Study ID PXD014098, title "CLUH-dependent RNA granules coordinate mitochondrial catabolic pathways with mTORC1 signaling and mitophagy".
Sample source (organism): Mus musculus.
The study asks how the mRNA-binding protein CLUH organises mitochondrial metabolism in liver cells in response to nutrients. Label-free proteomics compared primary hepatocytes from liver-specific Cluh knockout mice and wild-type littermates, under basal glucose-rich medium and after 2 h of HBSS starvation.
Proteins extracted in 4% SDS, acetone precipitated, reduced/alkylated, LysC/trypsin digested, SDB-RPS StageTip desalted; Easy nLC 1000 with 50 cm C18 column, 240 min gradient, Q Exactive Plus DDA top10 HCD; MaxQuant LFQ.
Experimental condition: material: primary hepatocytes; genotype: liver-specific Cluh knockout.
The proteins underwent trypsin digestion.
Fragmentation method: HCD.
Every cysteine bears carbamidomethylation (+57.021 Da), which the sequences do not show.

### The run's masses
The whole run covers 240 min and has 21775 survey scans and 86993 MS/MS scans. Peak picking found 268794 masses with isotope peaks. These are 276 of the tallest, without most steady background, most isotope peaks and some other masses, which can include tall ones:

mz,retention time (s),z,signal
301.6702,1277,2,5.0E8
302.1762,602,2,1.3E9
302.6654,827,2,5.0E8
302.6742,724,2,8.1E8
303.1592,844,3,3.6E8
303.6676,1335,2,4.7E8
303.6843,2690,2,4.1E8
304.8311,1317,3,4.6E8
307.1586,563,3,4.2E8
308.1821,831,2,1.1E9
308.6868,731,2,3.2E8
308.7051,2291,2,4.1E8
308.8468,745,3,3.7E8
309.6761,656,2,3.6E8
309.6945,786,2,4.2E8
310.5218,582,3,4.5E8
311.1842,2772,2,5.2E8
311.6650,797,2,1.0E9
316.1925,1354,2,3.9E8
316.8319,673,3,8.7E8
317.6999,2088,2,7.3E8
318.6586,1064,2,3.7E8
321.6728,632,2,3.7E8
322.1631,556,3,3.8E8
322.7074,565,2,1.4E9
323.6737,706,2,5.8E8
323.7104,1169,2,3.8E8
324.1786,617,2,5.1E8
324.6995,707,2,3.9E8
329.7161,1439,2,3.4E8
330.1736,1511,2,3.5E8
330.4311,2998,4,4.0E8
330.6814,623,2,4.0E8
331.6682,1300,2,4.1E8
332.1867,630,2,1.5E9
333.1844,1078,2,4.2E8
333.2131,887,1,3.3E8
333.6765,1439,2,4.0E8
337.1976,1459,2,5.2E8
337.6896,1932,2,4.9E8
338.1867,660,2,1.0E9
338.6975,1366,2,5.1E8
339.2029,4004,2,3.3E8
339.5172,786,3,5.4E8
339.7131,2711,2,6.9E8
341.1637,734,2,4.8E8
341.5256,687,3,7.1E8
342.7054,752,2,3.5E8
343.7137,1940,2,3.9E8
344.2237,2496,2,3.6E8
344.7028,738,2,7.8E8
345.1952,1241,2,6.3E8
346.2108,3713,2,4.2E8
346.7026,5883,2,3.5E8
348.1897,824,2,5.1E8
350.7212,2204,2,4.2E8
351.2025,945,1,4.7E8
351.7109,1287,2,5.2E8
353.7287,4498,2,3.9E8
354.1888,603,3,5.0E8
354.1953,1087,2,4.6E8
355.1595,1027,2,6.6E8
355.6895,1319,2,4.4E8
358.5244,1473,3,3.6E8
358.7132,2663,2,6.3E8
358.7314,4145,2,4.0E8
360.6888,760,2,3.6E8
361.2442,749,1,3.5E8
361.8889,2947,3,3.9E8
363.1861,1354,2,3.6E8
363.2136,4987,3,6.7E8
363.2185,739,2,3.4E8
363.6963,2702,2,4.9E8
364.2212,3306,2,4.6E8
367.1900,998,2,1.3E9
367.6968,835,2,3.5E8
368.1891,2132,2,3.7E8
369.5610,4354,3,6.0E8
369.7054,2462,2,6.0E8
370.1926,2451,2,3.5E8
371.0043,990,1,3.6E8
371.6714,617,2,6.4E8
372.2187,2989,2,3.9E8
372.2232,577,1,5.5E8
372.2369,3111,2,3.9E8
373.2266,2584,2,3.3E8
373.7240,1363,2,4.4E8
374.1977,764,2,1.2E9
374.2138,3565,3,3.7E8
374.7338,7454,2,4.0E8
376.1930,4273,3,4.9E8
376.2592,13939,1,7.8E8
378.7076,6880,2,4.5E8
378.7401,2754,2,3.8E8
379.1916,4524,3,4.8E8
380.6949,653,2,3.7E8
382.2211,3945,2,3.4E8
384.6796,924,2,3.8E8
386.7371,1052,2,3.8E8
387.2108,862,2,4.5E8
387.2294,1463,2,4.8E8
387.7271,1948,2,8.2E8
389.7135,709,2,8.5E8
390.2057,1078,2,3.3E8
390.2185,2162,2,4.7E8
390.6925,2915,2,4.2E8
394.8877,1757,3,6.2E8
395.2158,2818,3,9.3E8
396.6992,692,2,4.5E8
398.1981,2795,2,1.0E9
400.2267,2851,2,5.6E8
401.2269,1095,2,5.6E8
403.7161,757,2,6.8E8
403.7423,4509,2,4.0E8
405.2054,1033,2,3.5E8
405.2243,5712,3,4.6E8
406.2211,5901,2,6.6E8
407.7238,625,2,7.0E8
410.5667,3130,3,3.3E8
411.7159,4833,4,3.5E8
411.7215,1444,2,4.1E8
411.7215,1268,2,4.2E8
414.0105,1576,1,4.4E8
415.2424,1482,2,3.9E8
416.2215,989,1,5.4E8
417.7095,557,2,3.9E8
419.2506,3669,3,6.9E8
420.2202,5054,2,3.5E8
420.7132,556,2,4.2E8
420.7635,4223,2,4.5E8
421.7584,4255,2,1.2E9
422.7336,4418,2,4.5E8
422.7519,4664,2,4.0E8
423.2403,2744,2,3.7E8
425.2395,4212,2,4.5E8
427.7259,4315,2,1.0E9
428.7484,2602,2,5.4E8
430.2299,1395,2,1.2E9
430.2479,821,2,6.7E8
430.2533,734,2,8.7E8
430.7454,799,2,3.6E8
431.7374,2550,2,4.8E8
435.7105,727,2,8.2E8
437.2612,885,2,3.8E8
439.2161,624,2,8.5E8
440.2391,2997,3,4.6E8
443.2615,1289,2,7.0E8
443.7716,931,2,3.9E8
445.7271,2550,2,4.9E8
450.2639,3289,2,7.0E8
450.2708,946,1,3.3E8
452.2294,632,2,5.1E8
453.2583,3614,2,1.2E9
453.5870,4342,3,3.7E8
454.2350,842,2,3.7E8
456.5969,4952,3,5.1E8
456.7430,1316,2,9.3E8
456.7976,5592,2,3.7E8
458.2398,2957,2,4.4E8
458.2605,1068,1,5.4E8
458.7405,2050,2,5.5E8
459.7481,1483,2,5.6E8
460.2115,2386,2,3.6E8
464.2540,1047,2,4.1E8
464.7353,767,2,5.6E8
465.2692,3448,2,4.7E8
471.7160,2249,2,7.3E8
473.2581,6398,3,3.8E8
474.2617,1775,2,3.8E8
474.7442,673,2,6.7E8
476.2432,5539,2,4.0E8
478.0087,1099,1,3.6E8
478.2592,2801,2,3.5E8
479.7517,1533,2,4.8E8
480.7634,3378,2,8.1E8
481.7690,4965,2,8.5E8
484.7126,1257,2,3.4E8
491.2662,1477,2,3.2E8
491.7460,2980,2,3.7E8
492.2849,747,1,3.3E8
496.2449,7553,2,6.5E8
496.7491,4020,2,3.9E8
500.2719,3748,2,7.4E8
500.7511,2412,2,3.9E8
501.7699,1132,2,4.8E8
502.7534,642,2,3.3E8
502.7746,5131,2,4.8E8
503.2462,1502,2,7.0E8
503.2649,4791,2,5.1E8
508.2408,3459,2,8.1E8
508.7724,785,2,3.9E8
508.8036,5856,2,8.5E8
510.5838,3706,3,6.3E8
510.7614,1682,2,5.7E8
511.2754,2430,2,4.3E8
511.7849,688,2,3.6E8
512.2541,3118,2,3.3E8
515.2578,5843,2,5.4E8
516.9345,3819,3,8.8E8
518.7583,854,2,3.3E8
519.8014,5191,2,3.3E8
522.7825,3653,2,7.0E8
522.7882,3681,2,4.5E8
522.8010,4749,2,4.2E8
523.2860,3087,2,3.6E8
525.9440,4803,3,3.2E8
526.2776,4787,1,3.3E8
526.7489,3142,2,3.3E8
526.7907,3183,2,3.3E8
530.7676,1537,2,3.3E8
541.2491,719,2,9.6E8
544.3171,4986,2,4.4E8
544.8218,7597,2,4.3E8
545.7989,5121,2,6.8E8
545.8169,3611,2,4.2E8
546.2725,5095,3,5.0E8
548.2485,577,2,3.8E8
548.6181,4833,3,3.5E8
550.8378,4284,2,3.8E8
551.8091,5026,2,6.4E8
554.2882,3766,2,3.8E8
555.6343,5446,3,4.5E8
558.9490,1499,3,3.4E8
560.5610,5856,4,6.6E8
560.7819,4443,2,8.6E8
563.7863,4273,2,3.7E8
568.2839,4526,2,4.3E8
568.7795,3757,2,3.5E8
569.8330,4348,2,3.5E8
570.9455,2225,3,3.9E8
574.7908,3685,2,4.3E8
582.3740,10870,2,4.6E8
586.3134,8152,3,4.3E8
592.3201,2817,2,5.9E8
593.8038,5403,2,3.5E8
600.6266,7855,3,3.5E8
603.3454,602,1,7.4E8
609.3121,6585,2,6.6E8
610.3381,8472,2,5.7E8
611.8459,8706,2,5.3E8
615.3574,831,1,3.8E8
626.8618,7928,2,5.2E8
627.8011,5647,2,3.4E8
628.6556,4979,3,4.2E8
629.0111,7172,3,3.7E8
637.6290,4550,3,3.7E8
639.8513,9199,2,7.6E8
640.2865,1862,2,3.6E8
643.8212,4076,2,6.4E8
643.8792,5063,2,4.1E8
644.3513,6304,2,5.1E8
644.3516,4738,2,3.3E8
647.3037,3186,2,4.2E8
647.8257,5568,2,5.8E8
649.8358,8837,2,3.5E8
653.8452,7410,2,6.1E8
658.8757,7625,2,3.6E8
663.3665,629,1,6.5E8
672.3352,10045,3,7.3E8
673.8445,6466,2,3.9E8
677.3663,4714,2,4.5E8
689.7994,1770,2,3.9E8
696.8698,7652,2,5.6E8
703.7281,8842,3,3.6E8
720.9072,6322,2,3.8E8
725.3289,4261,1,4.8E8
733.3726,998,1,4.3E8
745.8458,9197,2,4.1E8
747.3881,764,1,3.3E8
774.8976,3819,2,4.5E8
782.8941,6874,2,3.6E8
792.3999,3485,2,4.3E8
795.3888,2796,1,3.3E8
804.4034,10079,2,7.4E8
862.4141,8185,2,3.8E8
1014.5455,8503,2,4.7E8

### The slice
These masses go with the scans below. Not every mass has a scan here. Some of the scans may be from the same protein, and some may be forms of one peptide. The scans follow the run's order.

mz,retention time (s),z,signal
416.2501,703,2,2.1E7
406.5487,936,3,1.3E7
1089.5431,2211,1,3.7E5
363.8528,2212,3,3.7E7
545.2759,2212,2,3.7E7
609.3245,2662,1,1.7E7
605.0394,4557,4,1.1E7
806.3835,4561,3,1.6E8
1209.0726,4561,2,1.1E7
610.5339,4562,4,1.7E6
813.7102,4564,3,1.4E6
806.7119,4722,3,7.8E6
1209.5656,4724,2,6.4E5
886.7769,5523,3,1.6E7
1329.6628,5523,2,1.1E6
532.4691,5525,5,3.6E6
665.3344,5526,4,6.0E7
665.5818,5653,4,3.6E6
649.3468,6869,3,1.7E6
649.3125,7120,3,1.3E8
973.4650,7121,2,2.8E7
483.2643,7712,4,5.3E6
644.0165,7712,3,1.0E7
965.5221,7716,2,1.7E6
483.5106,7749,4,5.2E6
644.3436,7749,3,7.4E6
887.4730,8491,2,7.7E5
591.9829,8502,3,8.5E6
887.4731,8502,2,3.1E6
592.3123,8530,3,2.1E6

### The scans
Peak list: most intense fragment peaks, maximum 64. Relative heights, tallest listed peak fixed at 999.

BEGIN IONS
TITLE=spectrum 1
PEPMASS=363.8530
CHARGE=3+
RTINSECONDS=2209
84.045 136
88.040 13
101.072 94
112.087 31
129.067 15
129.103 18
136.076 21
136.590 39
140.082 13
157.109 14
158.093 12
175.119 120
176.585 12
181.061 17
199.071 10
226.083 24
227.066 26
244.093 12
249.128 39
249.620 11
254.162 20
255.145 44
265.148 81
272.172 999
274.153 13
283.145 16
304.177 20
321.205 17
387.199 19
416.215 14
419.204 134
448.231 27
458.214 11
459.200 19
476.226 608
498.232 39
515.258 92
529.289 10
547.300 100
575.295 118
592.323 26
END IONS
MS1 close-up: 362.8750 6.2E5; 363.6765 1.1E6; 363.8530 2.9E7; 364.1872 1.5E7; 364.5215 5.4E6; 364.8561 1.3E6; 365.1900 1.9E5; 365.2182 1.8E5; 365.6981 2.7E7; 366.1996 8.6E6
Candidate: RFDGVQDPR
P(correct): 99%
Lower-ranked matches: n/a
Protein: Membrane-associated progesterone receptor component 1 (Pgrmc1, O55022)
Assignments:
272.172 y_2+
476.226 b_4+
84.045 imm Q-NH3
419.204 b_3+
175.119 y_1+
575.295 b_5+
547.300 a_5+
101.072 imm Q
515.258 y_4+
255.145 y_2-NH3+
498.232 y_4-NH3+
249.128 y_4-H2O++
136.590 y_2++
112.087 imm R-NH3
448.231 a_4+
304.177 b_2+
254.162 y_2-H2O+
459.200 b_4-NH3+
387.199 y_3+
157.109 y_1-H2O+
88.040 imm D
158.093 y_1-NH3+
244.093 int. QD
249.620 y_4-NH3++

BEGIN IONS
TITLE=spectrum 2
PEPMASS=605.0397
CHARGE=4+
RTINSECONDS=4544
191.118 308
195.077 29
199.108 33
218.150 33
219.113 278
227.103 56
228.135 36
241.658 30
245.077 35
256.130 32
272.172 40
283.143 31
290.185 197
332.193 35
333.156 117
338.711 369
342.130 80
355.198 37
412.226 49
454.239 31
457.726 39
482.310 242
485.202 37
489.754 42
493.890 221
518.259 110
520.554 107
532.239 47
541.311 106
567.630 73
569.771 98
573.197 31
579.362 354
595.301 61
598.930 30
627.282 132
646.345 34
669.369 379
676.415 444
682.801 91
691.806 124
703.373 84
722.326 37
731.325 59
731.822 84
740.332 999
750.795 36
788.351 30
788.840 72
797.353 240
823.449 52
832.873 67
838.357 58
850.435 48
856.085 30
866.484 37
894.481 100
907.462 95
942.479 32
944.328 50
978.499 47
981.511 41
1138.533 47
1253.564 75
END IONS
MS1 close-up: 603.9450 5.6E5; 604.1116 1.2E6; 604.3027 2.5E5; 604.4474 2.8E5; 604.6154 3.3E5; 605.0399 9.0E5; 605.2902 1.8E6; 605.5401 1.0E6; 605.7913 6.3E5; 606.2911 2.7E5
Candidate: IVRGDQPGASGDNDDDEPPPLPR
P(correct): 90%
Lower-ranked matches: n/a
Protein: Membrane-associated progesterone receptor component 1 (Pgrmc1, O55022)
Assignments:
740.332 b_15-H2O++
676.415 y_6+
669.369 b_6+
338.711 y_6++
579.362 y_5+
482.310 y_4+
290.185 y_5++
518.259 y_9++
541.311 b_5+
894.481 b_9+
342.130 int. DEP
227.103 int. EP
823.449 b_8+
412.226 b_8++
981.511 b_10+
272.172 y_2+
866.484 a_9+
485.202 int. PGASGD
245.077 int. DE
199.108 int. EP-CO
241.658 y_4++

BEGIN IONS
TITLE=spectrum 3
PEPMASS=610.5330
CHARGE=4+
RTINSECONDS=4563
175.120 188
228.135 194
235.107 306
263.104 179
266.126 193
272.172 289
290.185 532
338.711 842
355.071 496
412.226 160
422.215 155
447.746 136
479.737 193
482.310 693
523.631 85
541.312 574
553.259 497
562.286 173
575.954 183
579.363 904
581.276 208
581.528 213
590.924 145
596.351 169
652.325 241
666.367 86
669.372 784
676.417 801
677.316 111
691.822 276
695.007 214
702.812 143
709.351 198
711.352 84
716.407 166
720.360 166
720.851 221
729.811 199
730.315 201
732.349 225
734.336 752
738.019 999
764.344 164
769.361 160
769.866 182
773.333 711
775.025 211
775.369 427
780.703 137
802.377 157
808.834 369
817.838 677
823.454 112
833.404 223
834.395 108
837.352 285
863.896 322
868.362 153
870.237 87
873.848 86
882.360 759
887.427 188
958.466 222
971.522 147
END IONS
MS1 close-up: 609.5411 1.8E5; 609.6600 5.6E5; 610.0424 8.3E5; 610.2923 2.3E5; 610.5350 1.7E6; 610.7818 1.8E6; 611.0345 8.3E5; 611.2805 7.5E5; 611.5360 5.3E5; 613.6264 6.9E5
Against scan 2, this peptide measures about 21.97 Da heavier. Recurring here: scan 2's b_6+, b_8++, y_2+, y_4+, y_5+, y_5++, y_6+ and y_6++.
Candidate: IVRGDQPGASGDNDDDEPPPLPR and a sodium ion in place of a proton (+21.982 Da), position not fixed by the fragments
P(correct): 90%
Lower-ranked matches: n/a
Protein: Membrane-associated progesterone receptor component 1 (Pgrmc1, O55022)
Assignments:
579.363 y_5+
338.711 y_6++
676.417 y_6+
669.372 b_6+
882.360 b_17++
773.333 y_14++
482.310 y_4+
817.838 b_16++
541.312 b_5+
290.185 y_5++
272.172 y_2+
837.352 y_16++
691.822 b_14++
730.315 y_13++ M+1
729.811 y_13++
175.120 y_1+
412.226 b_8++
447.746 b_9++
873.848 b_17-NH3++

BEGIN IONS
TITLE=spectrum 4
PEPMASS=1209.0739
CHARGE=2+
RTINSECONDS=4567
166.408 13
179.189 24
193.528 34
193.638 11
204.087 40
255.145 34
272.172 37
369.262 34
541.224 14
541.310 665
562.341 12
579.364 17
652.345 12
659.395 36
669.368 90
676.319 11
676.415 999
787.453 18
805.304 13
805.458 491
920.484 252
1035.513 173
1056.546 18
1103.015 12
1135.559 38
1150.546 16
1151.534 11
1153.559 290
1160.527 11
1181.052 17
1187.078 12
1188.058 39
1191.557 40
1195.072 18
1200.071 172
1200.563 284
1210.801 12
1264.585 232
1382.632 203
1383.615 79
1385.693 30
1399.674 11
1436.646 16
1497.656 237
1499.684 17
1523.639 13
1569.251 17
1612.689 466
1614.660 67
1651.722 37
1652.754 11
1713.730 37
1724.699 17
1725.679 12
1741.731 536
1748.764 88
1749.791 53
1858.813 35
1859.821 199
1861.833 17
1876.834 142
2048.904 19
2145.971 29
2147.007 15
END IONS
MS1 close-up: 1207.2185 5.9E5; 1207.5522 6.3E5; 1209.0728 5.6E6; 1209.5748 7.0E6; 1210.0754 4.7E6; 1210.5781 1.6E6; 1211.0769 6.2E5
The same neutral mass as scan 2, in a different charge state and at about the same time. Shared peaks include scan 2's b_5+, b_6+, y_2+, y_5+ and y_6+.
Candidate: IVRGDQPGASGDNDDDEPPPLPR
P(correct): 99%
Lower-ranked matches: n/a
Protein: Membrane-associated progesterone receptor component 1 (Pgrmc1, O55022)
Assignments:
676.415 y_6+
541.310 b_5+
1741.731 b_17+
805.458 y_7+
1612.689 b_16+
1153.559 b_12+
1200.563 prec-NH3++
920.484 y_8+
1497.656 b_15+
1264.585 y_11+
1382.632 b_14+
1859.821 y_18-NH3+
1035.513 y_9+
1200.071 prec-H2O++
1876.834 y_18+
669.368 b_6+
1748.764 y_17+
1135.559 b_12-H2O+
1651.722 y_16+
1713.730 a_17+
272.172 y_2+
659.395 y_6-NH3+
1858.813 y_18-H2O+
255.145 y_2-NH3+
369.262 b_3+
2145.971 b_21+
787.453 y_7-H2O+
579.364 y_5+
1724.699 b_17-NH3+
1150.546 y_10+
652.345 b_6-NH3+
562.341 y_5-NH3+

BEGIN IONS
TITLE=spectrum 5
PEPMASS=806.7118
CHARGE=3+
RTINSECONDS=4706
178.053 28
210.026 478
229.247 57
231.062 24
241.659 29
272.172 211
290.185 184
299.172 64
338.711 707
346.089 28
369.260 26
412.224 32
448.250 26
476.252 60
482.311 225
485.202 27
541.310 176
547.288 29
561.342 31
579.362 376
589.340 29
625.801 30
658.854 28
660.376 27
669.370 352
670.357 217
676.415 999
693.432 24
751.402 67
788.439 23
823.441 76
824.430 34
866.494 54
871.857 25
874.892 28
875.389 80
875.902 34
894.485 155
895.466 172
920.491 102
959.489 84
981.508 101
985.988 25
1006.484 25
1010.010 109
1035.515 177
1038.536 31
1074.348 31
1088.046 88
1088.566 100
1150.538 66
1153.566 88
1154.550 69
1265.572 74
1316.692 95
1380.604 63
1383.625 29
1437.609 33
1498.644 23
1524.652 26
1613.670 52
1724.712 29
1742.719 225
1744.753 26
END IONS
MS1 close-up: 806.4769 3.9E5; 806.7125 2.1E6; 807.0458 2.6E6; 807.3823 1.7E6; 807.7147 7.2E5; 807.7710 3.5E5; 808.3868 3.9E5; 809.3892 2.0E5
Compared with scan 4, this peptide measures about 0.98 Da heavier. Recurring here: scan 4's b_6+, b_12+, y_2+, y_5+, y_6+, y_8+, y_9+ and y_10+. Shifted by that mass: that scan's b_14+ to 1383.625, b_15+ to 1498.644, b_16+ to 1613.670, b_17+ to 1742.719, y_11+ to 1265.572.
Candidate: IVRGDQPGASGDN(+0.98)DDDEPPPLPR
P(correct): 99%
Lower-ranked matches: n/a
Protein: Membrane-associated progesterone receptor component 1 (Pgrmc1, O55022)
Assignments:
676.415 y_6+
338.711 y_6++
579.362 y_5+
669.370 b_6+
1742.719 b_17+
482.311 y_4+
272.172 y_2+
290.185 y_5++
1035.515 y_9+
541.310 b_5+
894.485 b_9+
920.491 y_8+
981.508 b_10+
1153.566 b_12+
875.389 y_17++
823.441 b_8+
1265.572 y_11+
1150.538 y_10+
1380.604 y_12+
1613.670 b_16+
1437.609 y_13+
412.224 b_8++
1038.536 b_11+
625.801 b_13-H2O++
1383.625 b_14+
1724.712 b_17-H2O+
241.659 y_4++
346.089 int. DN(+0.98)D
485.202 int. PGASGD
369.260 b_3+
1524.652 y_14+
871.857 b_17++
231.062 int. DN(+0.98)
788.439 y_7-NH3+
1498.644 b_15+

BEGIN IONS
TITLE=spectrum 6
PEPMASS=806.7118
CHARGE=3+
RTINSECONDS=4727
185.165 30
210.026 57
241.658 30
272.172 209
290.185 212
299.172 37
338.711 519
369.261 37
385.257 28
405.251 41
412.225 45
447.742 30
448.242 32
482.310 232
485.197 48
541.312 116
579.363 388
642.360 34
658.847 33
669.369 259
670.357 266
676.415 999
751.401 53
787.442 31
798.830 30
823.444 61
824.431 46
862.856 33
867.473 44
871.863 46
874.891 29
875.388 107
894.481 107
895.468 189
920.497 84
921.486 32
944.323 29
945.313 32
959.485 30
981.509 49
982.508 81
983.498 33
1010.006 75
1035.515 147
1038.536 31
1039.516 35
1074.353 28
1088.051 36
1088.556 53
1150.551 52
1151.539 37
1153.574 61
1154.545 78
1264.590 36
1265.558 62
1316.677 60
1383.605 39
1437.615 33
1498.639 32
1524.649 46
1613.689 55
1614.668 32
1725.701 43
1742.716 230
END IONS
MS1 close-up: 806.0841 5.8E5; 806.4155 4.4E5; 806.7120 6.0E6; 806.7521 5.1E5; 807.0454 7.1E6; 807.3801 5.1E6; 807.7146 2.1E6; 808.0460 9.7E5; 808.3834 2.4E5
Same precursor as scan 5 and at about the same time. Recurring here: scan 5's y_6+, y_6++, y_9+, y_10+, y_11+, y_13+, y_14+ and y_17++.
Candidate: IVRGDQPGASGDN(+0.98)DDDEPPPLPR
P(correct): 90%
Lower-ranked matches: n/a
Protein: Membrane-associated progesterone receptor component 1 (Pgrmc1, O55022)
Assignments:
676.415 y_6+
338.711 y_6++
579.363 y_5+
669.369 b_6+
482.310 y_4+
1742.716 b_17+
290.185 y_5++
272.172 y_2+
1035.515 y_9+
541.312 b_5+
875.388 y_17++
894.481 b_9+
1265.558 y_11+
823.444 b_8+
1150.551 y_10+
981.509 b_10+
485.197 int. PGASGD
871.863 b_17++
1524.649 y_14+
412.225 b_8++
1725.701 b_17-NH3+
405.251 int. PPPL
1383.605 b_14+
369.261 b_3+
862.856 b_17-H2O++
1437.615 y_13+
1498.639 b_15+
448.242 b_9++ M+1
787.442 y_7-H2O+
1038.536 b_11+
241.658 y_4++
447.742 b_9++
185.165 a_2+
798.830 b_16-NH3++
385.257 y_3+

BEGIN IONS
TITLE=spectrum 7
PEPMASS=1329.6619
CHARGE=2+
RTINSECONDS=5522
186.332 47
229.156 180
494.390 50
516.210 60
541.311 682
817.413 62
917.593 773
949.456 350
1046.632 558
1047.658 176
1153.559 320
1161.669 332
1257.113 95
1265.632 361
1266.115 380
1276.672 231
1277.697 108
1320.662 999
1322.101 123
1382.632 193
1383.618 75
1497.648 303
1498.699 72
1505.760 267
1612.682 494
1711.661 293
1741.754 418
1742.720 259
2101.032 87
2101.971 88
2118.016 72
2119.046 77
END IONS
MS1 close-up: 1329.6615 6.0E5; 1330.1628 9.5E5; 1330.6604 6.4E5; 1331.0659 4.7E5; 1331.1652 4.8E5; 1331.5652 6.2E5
Against scan 4, this peptide measures about 241.18 Da heavier. The peaks in common include scan 4's b_5+, b_12+, b_14+, b_15+, b_16+ and b_17+. Shifted by that mass: that scan's y_6+ to 917.593 (y_8+ here), y_7+ to 1046.632 (y_9+ here), y_8+ to 1161.669 (y_10+ here), y_9+ to 1276.672 (y_11+ here), y_11+ to 1505.760 (y_13+ here).
Candidate: IVRGDQPGASGDNDDDEPPPLPRLK
P(correct): 90%
Lower-ranked matches: n/a
Protein: Membrane-associated progesterone receptor component 1 (Pgrmc1, O55022)
Assignments:
1320.662 prec-H2O++
917.593 y_8+
541.311 b_5+
1046.632 y_9+
1612.682 b_16+
1741.754 b_17+
1161.669 y_10+
1153.559 b_12+
1497.648 b_15+
1505.760 y_13+
1276.672 y_11+
1382.632 b_14+
2118.016 y_20+

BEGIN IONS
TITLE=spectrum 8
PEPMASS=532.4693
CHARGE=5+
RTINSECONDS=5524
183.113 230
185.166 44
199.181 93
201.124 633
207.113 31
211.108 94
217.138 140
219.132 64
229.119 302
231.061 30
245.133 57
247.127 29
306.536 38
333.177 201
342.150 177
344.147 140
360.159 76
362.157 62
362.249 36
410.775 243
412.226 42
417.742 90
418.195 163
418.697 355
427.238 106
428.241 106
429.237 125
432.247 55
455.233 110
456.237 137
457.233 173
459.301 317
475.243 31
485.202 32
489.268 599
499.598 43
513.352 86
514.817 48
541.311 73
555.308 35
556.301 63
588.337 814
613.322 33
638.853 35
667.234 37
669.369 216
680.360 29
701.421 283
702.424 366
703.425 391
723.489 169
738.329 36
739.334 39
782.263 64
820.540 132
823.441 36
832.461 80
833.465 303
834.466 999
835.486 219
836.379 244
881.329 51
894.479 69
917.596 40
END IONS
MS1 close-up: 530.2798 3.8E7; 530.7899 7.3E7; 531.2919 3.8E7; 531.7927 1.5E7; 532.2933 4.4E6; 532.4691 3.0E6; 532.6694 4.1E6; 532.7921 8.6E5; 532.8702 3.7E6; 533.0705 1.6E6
Compared with scan 4, the neutral mass is about 241.18 Da heavier. Shared peaks include that scan's b_5+ and b_6+. Shifted by that mass: that scan's y_2+ to 513.352 (y_4+ here), y_5+ to 820.540 (y_7+ here), y_6+ to 917.596 (y_8+ here).
Candidate: IVRGDQPGASGDNDDDEPPPLPRLK
P(correct): 90%
Lower-ranked matches: n/a
Protein: Membrane-associated progesterone receptor component 1 (Pgrmc1, O55022)
Assignments:
459.301 y_8++
410.775 y_7++
669.369 b_6+
723.489 y_6+
820.540 y_7+
513.352 y_4+
541.311 b_5+
894.479 b_9+
514.817 y_9-H2O++
185.166 a_2+
412.226 b_8++
917.596 y_8+
306.536 y_8+++
362.249 y_6++
823.441 b_8+
638.853 y_11++

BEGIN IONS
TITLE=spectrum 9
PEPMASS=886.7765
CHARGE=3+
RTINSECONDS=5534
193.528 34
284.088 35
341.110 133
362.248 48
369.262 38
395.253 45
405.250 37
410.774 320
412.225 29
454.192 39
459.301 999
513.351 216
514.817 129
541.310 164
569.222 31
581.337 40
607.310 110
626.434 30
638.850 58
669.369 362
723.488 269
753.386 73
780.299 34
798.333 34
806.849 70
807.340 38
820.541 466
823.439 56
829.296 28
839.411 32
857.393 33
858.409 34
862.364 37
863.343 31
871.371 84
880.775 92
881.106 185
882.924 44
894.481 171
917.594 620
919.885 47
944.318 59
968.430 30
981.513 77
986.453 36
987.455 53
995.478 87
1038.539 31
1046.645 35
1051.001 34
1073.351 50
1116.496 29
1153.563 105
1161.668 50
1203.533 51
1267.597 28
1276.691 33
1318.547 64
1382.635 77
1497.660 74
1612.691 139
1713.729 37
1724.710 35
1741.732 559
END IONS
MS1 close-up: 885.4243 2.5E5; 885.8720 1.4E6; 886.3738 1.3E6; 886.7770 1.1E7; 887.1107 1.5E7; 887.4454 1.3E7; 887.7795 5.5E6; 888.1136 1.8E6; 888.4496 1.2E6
Same neutral mass as scan 7, at another charge and at about the same time. Recurring here: that scan's b_14+, b_15+, b_16+, b_17+, y_8+, y_9+, y_10+ and y_11+.
Candidate: IVRGDQPGASGDNDDDEPPPLPRLK
P(correct): 99%
Lower-ranked matches: n/a
Protein: Membrane-associated progesterone receptor component 1 (Pgrmc1, O55022)
Assignments:
459.301 y_8++
917.594 y_8+
1741.732 b_17+
820.541 y_7+
669.369 b_6+
410.774 y_7++
723.488 y_6+
513.351 y_4+
881.106 prec-NH3+++
894.481 b_9+
541.310 b_5+
1612.691 b_16+
514.817 y_9-H2O++
1153.563 b_12+
880.775 prec-H2O+++
995.478 y_19++
871.371 b_17++
1382.635 b_14+
981.513 b_10+
1497.660 b_15+
753.386 y_13++
806.849 b_16++
638.850 y_11++
823.439 b_8+
1161.668 y_10+
362.248 y_6++
882.924 y_16++
581.337 y_10++
369.262 b_3+
1713.729 a_17+
862.364 b_17-H2O++
405.250 int. PPPL
1724.710 b_17-NH3+
1046.645 y_9+
1051.001 y_20-NH3++
798.333 b_16-NH3++
1276.691 y_11+
839.411 y_15++
1038.539 b_11+
968.430 b_19++
626.434 y_5+
412.225 b_8++
1267.597 b_13+

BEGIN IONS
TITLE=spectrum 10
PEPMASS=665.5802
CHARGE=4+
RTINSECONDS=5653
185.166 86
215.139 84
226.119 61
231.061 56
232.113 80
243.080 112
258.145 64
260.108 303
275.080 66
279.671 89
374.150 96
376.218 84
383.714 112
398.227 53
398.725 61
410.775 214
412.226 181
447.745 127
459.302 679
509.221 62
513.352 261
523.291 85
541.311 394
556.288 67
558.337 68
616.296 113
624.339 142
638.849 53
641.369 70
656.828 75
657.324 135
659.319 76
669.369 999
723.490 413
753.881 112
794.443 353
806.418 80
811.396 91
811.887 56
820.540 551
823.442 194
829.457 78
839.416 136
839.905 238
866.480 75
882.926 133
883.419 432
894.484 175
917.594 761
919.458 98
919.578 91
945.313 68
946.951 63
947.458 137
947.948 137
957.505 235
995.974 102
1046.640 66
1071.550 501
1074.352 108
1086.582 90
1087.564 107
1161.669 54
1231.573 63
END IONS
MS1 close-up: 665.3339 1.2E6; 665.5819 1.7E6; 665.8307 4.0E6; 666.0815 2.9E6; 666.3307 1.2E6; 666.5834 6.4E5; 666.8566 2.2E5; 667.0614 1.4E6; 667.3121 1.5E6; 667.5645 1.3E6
Relative to scan 8, this peptide measures about 0.98 Da heavier. Recurring here: scan 8's b_9+, y_4+, y_6+, y_7+, y_7++, y_8+, y_8++ and y_11++.
Candidate: IVRGDQPGASGDN(+0.98)DDDEPPPLPRLK
P(correct): 95%
Lower-ranked matches: n/a
Protein: Membrane-associated progesterone receptor component 1 (Pgrmc1, O55022)
Assignments:
669.369 b_6+
917.594 y_8+
459.302 y_8++
820.540 y_7+
883.419 y_16++
723.490 y_6+
541.311 b_5+
513.352 y_4+
839.905 y_15++
410.775 y_7++
823.442 b_8+
412.226 b_8++
894.484 b_9+
447.745 b_9++
383.714 b_7++
753.881 y_13++
995.974 y_19++
811.396 y_14++
185.166 a_2+
806.418 b_8-NH3+
1046.640 y_9+
226.119 int. QP
231.061 int. DN(+0.98)
1161.669 y_10+
638.849 y_11++

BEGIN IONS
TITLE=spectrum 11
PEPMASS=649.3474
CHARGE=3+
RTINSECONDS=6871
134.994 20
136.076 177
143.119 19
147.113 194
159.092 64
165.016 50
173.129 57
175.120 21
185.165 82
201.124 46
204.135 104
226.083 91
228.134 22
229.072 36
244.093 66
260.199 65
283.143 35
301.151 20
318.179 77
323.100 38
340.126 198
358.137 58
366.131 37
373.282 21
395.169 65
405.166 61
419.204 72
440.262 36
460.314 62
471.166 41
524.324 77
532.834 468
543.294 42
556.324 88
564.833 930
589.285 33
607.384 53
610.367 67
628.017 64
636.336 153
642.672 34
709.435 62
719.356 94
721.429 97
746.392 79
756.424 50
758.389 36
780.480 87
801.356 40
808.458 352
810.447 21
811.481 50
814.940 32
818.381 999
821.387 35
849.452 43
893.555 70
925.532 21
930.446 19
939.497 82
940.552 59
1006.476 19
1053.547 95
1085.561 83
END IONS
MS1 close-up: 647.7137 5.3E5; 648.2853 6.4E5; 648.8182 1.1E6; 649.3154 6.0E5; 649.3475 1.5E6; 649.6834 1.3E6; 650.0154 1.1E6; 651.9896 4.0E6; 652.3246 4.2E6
Candidate: RFDGVQDPRILM(+15.99)AINGK
P(correct): 90%
Lower-ranked matches: n/a
Protein: Membrane-associated progesterone receptor component 1 (Pgrmc1, O55022)
Assignments:
818.381 b_7+
564.833 y_10++
532.834 y_10-CH4SO++
147.113 y_1+
204.135 y_2+
556.324 y_10-NH3++
318.179 y_3+
419.204 b_3+
628.017 prec-CH4SO+++
801.356 b_7-NH3+
758.389 b_13++
814.940 b_14++
228.134 int. VQ
301.151 y_3-NH3+
Likely also present: ENNMSNFSLIK, charge 2, m/z 648.82; its peaks: b_2+ 244.093, y_2+ 260.199, b_3+ 358.137, y_3+ 373.282, y_4+ 460.314, y_5+ 607.384, y_6+ 721.429, y_7+ 808.458, y_8+ 939.497, y_9+ 1053.547

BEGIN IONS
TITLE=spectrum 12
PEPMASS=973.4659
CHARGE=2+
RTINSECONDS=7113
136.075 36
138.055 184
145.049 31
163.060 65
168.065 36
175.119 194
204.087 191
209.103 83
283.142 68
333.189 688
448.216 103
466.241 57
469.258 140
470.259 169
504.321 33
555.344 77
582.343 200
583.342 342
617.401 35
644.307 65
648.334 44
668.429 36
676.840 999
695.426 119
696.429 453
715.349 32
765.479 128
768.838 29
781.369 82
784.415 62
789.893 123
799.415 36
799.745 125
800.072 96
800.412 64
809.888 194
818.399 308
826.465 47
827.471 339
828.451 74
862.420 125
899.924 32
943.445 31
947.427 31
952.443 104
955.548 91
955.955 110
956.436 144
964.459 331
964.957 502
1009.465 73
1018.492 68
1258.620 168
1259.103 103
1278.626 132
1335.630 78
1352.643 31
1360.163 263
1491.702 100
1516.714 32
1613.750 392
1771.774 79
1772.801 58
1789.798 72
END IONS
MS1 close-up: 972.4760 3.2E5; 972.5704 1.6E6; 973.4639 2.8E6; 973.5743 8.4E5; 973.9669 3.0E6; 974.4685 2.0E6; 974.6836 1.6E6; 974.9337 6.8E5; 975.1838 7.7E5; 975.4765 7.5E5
Candidate: FYGPEGPYGVFAGRDASR
P(correct): 90%
Lower-ranked matches: n/a
Protein: Membrane-associated progesterone receptor component 1 (Pgrmc1, O55022)
Assignments:
676.840 y_13++
333.189 y_3+
964.957 prec-NH3++
1613.750 b_15+
964.459 prec-H2O++
818.399 y_16++
809.888 y_16-NH3++
175.119 y_1+
1278.626 y_12-NH3+
862.420 y_8-NH3+
789.893 y_15++
448.216 y_4+
781.369 y_15-NH3++
1335.630 y_13-NH3+
283.142 a_2+
1018.492 y_10-NH3+
644.307 y_6-NH3+
648.334 y_12++
136.075 imm Y
899.924 y_17++
715.349 y_7-NH3+

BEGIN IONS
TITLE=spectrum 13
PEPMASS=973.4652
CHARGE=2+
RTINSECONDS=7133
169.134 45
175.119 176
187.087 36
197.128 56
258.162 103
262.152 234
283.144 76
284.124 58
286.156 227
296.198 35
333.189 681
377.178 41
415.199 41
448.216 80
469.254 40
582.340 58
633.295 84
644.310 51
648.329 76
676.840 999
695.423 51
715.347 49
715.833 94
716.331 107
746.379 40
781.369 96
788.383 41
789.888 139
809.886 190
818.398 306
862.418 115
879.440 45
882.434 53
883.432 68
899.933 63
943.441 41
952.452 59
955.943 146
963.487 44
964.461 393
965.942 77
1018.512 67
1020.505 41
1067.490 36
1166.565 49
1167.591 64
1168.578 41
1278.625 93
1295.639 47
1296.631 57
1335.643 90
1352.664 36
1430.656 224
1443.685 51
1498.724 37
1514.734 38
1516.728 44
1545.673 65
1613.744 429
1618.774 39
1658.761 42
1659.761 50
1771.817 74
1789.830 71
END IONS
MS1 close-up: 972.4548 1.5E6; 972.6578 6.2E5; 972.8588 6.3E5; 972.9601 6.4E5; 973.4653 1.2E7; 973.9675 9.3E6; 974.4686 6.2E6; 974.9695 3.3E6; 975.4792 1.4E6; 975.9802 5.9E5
The same precursor as scan 12 and at about the same time. The peaks in common include scan 12's y_1+, y_3+, y_4+, y_12++, y_13++, y_15++, y_16++ and y_17++.
Candidate: FYGPEGPYGVFAGRDASR
P(correct): 99%
Lower-ranked matches: n/a
Protein: Membrane-associated progesterone receptor component 1 (Pgrmc1, O55022)
Assignments:
676.840 y_13++
333.189 y_3+
1613.744 b_15+
964.461 prec-H2O++
818.398 y_16++
262.152 y_2+
809.886 y_16-NH3++
175.119 y_1+
789.888 y_15++
862.418 y_8-NH3+
781.369 y_15-NH3++
1278.625 y_12-NH3+
1335.643 y_13-NH3+
448.216 y_4+
648.329 y_12++
283.144 a_2+
1771.817 b_17+
1018.512 y_10-NH3+
899.933 y_17++
284.124 int. GPE
644.310 y_6-NH3+
715.347 y_7-NH3+
1295.639 y_12+
879.440 y_8+
1618.774 y_16-NH3+
1498.724 b_14+
1352.664 y_13+
1067.490 b_10+

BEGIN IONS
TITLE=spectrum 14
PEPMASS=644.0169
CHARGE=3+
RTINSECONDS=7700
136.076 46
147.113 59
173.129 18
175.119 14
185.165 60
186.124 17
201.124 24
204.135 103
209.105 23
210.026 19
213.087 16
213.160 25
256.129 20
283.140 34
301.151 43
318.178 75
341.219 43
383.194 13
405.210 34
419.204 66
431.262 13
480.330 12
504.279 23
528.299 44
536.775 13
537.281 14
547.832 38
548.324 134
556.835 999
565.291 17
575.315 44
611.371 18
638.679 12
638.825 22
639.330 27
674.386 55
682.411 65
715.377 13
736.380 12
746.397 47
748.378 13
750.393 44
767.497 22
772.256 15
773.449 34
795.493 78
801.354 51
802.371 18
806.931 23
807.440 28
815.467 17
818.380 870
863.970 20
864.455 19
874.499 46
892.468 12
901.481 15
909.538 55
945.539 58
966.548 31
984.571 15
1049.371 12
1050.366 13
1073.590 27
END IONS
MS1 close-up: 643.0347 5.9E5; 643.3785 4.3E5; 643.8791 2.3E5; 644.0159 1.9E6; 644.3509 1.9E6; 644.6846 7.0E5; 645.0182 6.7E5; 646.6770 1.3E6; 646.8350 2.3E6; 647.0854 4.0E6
Relative to scan 11, the neutral mass is about 15.99 Da lighter. The peaks in common include that scan's b_3+, b_7+, y_1+, y_2+ and y_3+. Shifted by that mass, divided by the ion's charge: that scan's b_13++ to 750.393, b_14++ to 806.931, y_10++ to 556.835.
Candidate: RFDGVQDPRILMAINGK
P(correct): 90%
Lower-ranked matches: n/a
Protein: Membrane-associated progesterone receptor component 1 (Pgrmc1, O55022)
Assignments:
556.835 y_10++
818.380 b_7+
548.324 y_10-NH3++
204.135 y_2+
318.178 y_3+
419.204 b_3+
682.411 int. PRILMA
147.113 y_1+
801.354 b_7-NH3+
750.393 b_13++
301.151 y_3-NH3+
806.931 b_14++
611.371 int. PRILM
186.124 y_2-H2O+
213.087 int. DP
431.262 y_4+
892.468 b_16++
480.330 int. PRIL

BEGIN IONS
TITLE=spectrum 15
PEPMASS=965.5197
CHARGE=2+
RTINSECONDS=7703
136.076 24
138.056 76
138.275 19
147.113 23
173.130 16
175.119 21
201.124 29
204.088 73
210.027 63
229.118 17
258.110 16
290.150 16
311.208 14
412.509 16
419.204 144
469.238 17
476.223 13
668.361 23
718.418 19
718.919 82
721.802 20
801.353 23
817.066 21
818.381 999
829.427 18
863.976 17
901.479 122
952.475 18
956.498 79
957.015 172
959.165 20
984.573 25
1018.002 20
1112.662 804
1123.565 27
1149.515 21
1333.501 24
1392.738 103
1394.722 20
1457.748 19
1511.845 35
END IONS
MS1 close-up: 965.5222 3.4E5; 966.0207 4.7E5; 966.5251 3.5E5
The same neutral mass as scan 14, at another charge and at about the same time. Shared peaks include scan 14's b_3+, b_7+ and y_1+.
Candidate: RFDGVQDPRILMAINGK
P(correct): 90%
Lower-ranked matches: n/a
Protein: Membrane-associated progesterone receptor component 1 (Pgrmc1, O55022)
Assignments:
818.381 b_7+
1112.662 y_10+
957.015 prec-NH3++
419.204 b_3+
1511.845 y_14+
801.353 b_7-NH3+
147.113 y_1+
476.223 b_4+

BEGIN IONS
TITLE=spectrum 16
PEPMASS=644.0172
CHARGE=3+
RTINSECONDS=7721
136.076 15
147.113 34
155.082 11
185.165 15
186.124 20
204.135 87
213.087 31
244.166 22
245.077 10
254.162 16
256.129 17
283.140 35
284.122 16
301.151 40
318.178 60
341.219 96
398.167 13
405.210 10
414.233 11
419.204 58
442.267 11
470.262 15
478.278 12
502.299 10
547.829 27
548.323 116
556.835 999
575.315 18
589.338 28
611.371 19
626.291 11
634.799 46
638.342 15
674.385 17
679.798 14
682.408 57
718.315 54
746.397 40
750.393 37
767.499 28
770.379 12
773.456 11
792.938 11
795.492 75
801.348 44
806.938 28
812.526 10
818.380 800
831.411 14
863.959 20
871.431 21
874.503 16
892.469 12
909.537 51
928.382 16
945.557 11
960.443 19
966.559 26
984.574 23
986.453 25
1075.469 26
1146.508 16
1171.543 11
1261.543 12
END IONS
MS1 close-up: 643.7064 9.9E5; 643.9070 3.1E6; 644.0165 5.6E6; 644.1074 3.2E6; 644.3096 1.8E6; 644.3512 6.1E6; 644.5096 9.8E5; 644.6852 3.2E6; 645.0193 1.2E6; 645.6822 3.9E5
Same precursor as scan 14 and at about the same time. Recurring here: scan 14's b_7+, b_13++, b_14++, b_16++, y_1+, y_2+, y_3+ and y_10++.
Candidate: RFDGVQDPRILMAINGK
P(correct): 90%
Lower-ranked matches: n/a
Protein: Membrane-associated progesterone receptor component 1 (Pgrmc1, O55022)
Assignments:
556.835 y_10++
818.380 b_7+
548.323 y_10-NH3++
204.135 y_2+
318.178 y_3+
419.204 b_3+
682.408 int. PRILMA
801.348 b_7-NH3+
301.151 y_3-NH3+
750.393 b_13++
147.113 y_1+
213.087 int. DP
806.938 b_14++
186.124 y_2-H2O+
863.959 b_15++
611.371 int. PRILM
254.162 int. PR
638.342 prec-NH3+++
892.469 b_16++
414.233 y_4-NH3+
502.299 y_5+

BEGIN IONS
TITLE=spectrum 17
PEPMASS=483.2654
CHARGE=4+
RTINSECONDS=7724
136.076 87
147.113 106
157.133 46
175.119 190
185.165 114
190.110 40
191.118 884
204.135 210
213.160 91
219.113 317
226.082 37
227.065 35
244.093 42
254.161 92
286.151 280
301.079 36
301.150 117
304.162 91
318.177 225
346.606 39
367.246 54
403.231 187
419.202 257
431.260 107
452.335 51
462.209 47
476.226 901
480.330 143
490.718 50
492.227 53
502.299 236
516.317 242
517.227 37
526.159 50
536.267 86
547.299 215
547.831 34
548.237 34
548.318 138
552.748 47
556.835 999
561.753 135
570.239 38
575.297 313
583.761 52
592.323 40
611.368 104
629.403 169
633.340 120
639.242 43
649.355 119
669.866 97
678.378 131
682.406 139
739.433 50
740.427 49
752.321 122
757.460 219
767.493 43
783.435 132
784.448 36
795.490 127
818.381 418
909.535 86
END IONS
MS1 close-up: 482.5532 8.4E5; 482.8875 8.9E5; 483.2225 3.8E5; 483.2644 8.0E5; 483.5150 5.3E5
The same neutral mass as scan 16, in a different charge state and at about the same time. Recurring here: that scan's b_3+, b_7+, y_1+, y_2+, y_3+, y_5+ and y_10++.
Candidate: RFDGVQDPRILMAINGK
P(correct): 99%
Lower-ranked matches: n/a
Protein: Membrane-associated progesterone receptor component 1 (Pgrmc1, O55022)
Assignments:
556.835 y_10++
476.226 b_4+
818.381 b_7+
575.297 b_5+
419.202 b_3+
502.299 y_5+
318.177 y_3+
547.299 a_5+
204.135 y_2+
480.330 int. PRIL
682.406 int. PRILMA
548.318 y_10-NH3++
678.378 y_12++
633.340 y_6+
649.355 b_11++
301.150 y_3-NH3+
431.260 y_4+
147.113 y_1+
611.368 int. PRILM
669.866 y_12-NH3++
254.161 int. PR
536.267 b_9++
367.246 int. PRI
244.093 int. QD

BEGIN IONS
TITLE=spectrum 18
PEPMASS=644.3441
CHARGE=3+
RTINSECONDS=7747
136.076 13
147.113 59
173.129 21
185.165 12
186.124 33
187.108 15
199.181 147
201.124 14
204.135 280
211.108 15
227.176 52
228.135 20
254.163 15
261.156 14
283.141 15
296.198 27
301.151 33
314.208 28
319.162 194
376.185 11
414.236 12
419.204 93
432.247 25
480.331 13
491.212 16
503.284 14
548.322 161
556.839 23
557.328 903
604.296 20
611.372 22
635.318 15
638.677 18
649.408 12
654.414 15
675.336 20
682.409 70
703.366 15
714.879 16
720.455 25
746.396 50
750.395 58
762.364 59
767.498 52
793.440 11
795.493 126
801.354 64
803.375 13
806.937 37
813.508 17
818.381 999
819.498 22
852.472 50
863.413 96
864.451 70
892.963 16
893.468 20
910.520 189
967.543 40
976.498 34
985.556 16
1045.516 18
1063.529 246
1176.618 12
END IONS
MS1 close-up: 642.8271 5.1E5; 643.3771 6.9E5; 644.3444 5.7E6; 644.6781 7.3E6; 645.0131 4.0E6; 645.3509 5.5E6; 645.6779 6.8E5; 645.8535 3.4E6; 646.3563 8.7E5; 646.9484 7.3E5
Compared with scan 17, the neutral mass is about 0.98 Da heavier. Shared peaks include that scan's b_3+, b_7+, y_1+ and y_2+. Moved by the same mass, divided by the ion's charge: scan 17's y_3+ to 319.162, y_4+ to 432.247, y_5+ to 503.284, y_10++ to 557.328.
Candidate: RFDGVQDPRILMAIN(+0.98)GK
P(correct): 99%
Lower-ranked matches: n/a
Protein: Membrane-associated progesterone receptor component 1 (Pgrmc1, O55022)
Assignments:
818.381 b_7+
557.328 y_10++
204.135 y_2+
319.162 y_3+
199.181 int. IL-CO
419.204 b_3+
682.409 int. PRILMA
864.451 b_15++
801.354 b_7-NH3+
147.113 y_1+
750.395 b_13++
227.176 int. IL
806.937 b_14++
186.124 y_2-H2O+
301.151 y_3-H2O+
432.247 y_4+
611.372 int. PRILM
893.468 b_16++ M+1
228.135 int. VQ
892.963 b_16++
714.879 b_12++
254.163 int. PR
187.108 y_2-NH3+
503.284 y_5+
480.331 int. PRIL
414.236 y_4-H2O+

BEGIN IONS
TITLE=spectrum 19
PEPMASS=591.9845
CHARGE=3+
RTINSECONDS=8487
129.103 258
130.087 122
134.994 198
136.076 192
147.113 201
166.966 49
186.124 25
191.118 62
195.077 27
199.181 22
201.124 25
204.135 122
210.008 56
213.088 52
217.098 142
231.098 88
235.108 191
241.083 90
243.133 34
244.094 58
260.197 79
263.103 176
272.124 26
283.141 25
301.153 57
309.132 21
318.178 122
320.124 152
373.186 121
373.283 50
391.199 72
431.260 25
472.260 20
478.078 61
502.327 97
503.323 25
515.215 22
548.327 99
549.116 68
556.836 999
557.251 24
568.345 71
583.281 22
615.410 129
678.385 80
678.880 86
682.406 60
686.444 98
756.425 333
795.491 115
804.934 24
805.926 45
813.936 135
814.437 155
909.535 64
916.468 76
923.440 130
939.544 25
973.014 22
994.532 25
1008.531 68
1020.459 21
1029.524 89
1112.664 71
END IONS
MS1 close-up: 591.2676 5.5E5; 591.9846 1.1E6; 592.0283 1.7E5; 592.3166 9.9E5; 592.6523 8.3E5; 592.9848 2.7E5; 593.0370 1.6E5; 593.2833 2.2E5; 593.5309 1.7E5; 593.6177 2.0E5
Compared with scan 15, the neutral mass is about 156.09 Da lighter. Shared peaks include scan 15's y_1+ and y_10+. Shifted by that mass: scan 15's b_3+ to 263.103 (b_2+ here), b_4+ to 320.124 (b_3+ here).
Candidate: FDGVQDPRILMAINGK
P(correct): 99%
Lower-ranked matches: n/a
Protein: Membrane-associated progesterone receptor component 1 (Pgrmc1, O55022)
Assignments:
556.836 y_10++
756.425 y_14++
129.103 y_1-H2O+
147.113 y_1+
235.108 a_2+
263.103 b_2+
814.437 y_15++ M+1
320.124 b_3+
813.936 y_15++
318.178 y_3+
204.135 y_2+
130.087 y_1-NH3+
548.327 y_10-NH3++
678.385 y_12++
1112.664 y_10+
682.406 int. PRILMA
244.094 int. QD
301.153 y_3-NH3+
213.088 int. DP
272.124 int. DGV
186.124 y_2-H2O+
431.260 y_4+
804.934 y_15-H2O++

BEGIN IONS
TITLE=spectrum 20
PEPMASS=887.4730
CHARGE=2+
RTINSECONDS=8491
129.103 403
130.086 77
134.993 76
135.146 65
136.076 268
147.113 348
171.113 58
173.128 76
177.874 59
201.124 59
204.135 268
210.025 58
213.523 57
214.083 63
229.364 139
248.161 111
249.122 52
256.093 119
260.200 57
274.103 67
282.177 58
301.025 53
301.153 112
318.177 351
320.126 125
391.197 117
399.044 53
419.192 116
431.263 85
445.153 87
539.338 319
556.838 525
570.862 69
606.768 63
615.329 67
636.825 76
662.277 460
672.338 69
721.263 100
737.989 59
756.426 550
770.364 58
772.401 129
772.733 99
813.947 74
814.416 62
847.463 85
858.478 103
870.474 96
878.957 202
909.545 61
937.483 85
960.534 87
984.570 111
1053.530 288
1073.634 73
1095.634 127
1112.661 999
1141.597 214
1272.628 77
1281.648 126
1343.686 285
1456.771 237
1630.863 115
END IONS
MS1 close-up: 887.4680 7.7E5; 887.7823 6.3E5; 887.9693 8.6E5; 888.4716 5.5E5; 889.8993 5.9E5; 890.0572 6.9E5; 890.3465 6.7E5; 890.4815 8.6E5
The same neutral mass as scan 19, at another charge and at about the same time. Shared peaks include that scan's y_1+, y_2+, y_3+, y_4+, y_10+, y_10++, y_14++ and y_15++.
Candidate: FDGVQDPRILMAINGK
P(correct): 99%
Lower-ranked matches: n/a
Protein: Membrane-associated progesterone receptor component 1 (Pgrmc1, O55022)
Assignments:
1112.661 y_10+
756.426 y_14++
556.838 y_10++
662.277 b_6+
129.103 y_1-H2O+
318.177 y_3+
147.113 y_1+
1343.686 b_12+
204.135 y_2+
1456.771 b_13+
1141.597 b_10+
878.957 prec-NH3++
1095.634 y_10-NH3+
320.126 b_3+
391.197 a_4+
419.192 b_4+
301.153 y_3-NH3+
431.263 y_4+
1272.628 b_11+
130.086 y_1-NH3+
636.825 b_11++
813.947 y_15++
672.338 b_12++
814.416 b_15++

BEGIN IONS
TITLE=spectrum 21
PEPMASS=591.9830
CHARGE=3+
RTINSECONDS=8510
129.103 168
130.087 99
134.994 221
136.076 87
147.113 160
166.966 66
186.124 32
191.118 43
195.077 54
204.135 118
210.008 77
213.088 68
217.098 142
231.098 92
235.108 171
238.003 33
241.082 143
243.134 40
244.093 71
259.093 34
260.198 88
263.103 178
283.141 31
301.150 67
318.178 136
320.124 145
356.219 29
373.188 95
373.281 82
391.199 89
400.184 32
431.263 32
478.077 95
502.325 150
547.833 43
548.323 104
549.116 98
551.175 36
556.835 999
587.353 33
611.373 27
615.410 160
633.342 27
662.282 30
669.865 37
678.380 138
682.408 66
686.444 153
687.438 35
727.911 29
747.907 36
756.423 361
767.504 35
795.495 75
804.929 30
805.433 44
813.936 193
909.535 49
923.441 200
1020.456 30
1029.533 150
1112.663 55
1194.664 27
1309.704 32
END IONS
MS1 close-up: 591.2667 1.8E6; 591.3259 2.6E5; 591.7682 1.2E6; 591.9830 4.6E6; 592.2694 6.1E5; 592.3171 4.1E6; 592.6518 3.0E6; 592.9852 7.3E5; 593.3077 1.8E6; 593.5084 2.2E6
The same neutral mass as scan 20, at another charge and at about the same time. Recurring here: that scan's y_1+, y_2+, y_3+, y_4+, y_10+, y_10++, y_14++ and y_15++.
Candidate: FDGVQDPRILMAINGK
P(correct): 99%
Lower-ranked matches: n/a
Protein: Membrane-associated progesterone receptor component 1 (Pgrmc1, O55022)
Assignments:
556.835 y_10++
756.423 y_14++
813.936 y_15++
263.103 b_2+
235.108 a_2+
129.103 y_1-H2O+
147.113 y_1+
320.124 b_3+
678.380 y_12++
318.178 y_3+
204.135 y_2+
548.323 y_10-NH3++
130.087 y_1-NH3+
244.093 int. QD
213.088 int. DP
301.150 y_3-NH3+
682.408 int. PRILMA
1112.663 y_10+
805.433 y_15-H2O++ M+1
669.865 y_12-NH3++
747.907 y_14-NH3++
431.263 y_4+
186.124 y_2-H2O+
400.184 int. DGVQ
804.929 y_15-H2O++
662.282 b_6+
727.911 y_13++
633.342 y_6+
611.373 int. PRILM

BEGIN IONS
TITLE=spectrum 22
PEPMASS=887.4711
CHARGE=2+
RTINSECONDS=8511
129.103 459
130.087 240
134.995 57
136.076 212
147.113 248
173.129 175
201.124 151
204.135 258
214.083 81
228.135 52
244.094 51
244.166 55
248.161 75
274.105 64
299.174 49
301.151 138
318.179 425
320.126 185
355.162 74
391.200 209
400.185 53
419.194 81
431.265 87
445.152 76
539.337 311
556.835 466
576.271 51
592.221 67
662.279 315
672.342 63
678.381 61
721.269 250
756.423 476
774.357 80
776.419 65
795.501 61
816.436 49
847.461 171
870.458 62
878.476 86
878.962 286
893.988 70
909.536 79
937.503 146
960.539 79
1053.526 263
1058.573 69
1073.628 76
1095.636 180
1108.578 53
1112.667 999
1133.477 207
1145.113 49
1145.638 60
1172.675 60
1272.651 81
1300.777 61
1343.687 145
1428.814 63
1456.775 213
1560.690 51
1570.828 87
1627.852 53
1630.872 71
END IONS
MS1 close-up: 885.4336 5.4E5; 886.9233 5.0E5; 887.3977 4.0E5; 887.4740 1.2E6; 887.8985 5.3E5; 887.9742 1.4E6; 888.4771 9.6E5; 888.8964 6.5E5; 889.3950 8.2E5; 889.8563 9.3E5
Same neutral mass as scan 21, at another charge and at about the same time. Recurring here: that scan's y_1+, y_2+, y_3+, y_4+, y_10+, y_10++, y_12++ and y_14++.
Candidate: FDGVQDPRILMAINGK
P(correct): 99%
Lower-ranked matches: n/a
Protein: Membrane-associated progesterone receptor component 1 (Pgrmc1, O55022)
Assignments:
1112.667 y_10+
756.423 y_14++
556.835 y_10++
129.103 y_1-H2O+
318.179 y_3+
662.279 b_6+
878.962 prec-NH3++
204.135 y_2+
147.113 y_1+
130.087 y_1-NH3+
1456.775 b_13+
391.200 a_4+
320.126 b_3+
1095.636 y_10-NH3+
1343.687 b_12+
301.151 y_3-NH3+
1570.828 b_14+
431.265 y_4+
878.476 prec-H2O++
419.194 b_4+
1272.651 b_11+
672.342 b_12++
678.381 y_12++
1627.852 b_15+
400.185 int. DGVQ
228.135 int. VQ
244.094 int. QD
299.174 int. AIN

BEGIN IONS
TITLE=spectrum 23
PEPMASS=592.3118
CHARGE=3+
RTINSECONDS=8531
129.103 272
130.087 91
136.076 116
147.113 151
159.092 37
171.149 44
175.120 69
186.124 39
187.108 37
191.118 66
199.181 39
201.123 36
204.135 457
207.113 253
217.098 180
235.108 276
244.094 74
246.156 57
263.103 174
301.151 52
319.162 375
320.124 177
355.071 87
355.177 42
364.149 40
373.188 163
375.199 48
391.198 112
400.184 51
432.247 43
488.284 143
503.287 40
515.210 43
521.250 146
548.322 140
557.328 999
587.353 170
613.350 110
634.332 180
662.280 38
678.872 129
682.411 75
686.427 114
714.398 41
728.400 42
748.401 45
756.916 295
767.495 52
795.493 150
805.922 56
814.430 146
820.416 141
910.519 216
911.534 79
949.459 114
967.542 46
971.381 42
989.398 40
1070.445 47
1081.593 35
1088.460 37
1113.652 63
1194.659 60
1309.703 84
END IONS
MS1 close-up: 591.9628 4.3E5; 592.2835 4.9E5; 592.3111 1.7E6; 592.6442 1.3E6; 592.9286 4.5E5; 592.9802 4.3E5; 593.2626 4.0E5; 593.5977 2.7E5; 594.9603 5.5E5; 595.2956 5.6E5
Compared with scan 19, the neutral mass is about 0.98 Da heavier. Recurring here: that scan's b_2+, b_3+, y_1+ and y_2+. Shifted by that mass, divided by the ion's charge: scan 19's y_3+ to 319.162, y_4+ to 432.247, y_10+ to 1113.652, y_10++ to 557.328, y_12++ to 678.872.
Candidate: FDGVQDPRILMAIN(+0.98)GK
P(correct): 99%
Lower-ranked matches: n/a
Protein: Membrane-associated progesterone receptor component 1 (Pgrmc1, O55022)
Assignments:
557.328 y_10++
204.135 y_2+
319.162 y_3+
756.916 y_14++
235.108 a_2+
129.103 y_1-H2O+
320.124 b_3+
263.103 b_2+
147.113 y_1+
814.430 y_15++
678.872 y_12++
130.087 y_1-NH3+
682.411 int. PRILMA
244.094 int. QD
1113.652 y_10+
805.922 y_15-NH3++
301.151 y_3-H2O+
400.184 int. DGVQ
748.401 y_14-NH3++
432.247 y_4+
728.400 y_13++
503.287 y_5+
186.124 y_2-H2O+
662.280 b_6+
187.108 y_2-NH3+

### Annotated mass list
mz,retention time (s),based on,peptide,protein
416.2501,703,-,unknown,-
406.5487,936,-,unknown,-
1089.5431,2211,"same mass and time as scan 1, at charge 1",RFDGVQDPR,Pgrmc1
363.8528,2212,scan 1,RFDGVQDPR,Pgrmc1
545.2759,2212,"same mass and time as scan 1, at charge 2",RFDGVQDPR,Pgrmc1
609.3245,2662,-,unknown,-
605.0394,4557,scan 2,IVRGDQPGASGDNDDDEPPPLPR,Pgrmc1
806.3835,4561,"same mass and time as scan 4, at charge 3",IVRGDQPGASGDNDDDEPPPLPR,Pgrmc1
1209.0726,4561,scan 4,IVRGDQPGASGDNDDDEPPPLPR,Pgrmc1
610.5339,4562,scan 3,"IVRGDQPGASGDNDDDEPPPLPR and a sodium ion in place of a proton (+21.982 Da), position not fixed by the fragments",Pgrmc1
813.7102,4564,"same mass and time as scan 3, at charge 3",IVRGDQPGASGDNDDDEPPPLPR with a sodium ion in place of a proton (+21.982 Da) (unlocalised),Pgrmc1
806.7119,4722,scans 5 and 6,IVRGDQPGASGDN(+0.98)DDDEPPPLPR,Pgrmc1
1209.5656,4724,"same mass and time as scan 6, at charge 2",IVRGDQPGASGDN(+0.98)DDDEPPPLPR,Pgrmc1
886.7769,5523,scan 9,IVRGDQPGASGDNDDDEPPPLPRLK,Pgrmc1
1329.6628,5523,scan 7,IVRGDQPGASGDNDDDEPPPLPRLK,Pgrmc1
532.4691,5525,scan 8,IVRGDQPGASGDNDDDEPPPLPRLK,Pgrmc1
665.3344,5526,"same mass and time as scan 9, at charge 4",IVRGDQPGASGDNDDDEPPPLPRLK,Pgrmc1
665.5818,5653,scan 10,IVRGDQPGASGDN(+0.98)DDDEPPPLPRLK,Pgrmc1
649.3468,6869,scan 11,RFDGVQDPRILM(+15.99)AINGK,Pgrmc1
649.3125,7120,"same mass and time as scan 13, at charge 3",FYGPEGPYGVFAGRDASR,Pgrmc1
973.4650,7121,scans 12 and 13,FYGPEGPYGVFAGRDASR,Pgrmc1
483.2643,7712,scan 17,RFDGVQDPRILMAINGK,Pgrmc1
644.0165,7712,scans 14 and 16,RFDGVQDPRILMAINGK,Pgrmc1
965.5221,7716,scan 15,RFDGVQDPRILMAINGK,Pgrmc1
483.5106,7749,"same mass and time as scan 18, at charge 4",RFDGVQDPRILMAIN(+0.98)GK,Pgrmc1
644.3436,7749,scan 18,RFDGVQDPRILMAIN(+0.98)GK,Pgrmc1
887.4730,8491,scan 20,FDGVQDPRILMAINGK,Pgrmc1
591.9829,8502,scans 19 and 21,FDGVQDPRILMAINGK,Pgrmc1
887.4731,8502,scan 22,FDGVQDPRILMAINGK,Pgrmc1
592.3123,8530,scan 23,FDGVQDPRILMAIN(+0.98)GK,Pgrmc1

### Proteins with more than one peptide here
- Scans 1, 2, 3, 4, 5, 6, 7, 8, 9, 10, 11, 12, 13, 14, 15, 16, 17, 18, 19, 20, 21, 22 and 23: 6 peptides of Membrane-associated progesterone receptor component 1 (Pgrmc1, O55022). These scans cover residues 45-69, 80-96 and 106-123 of its 195 residues.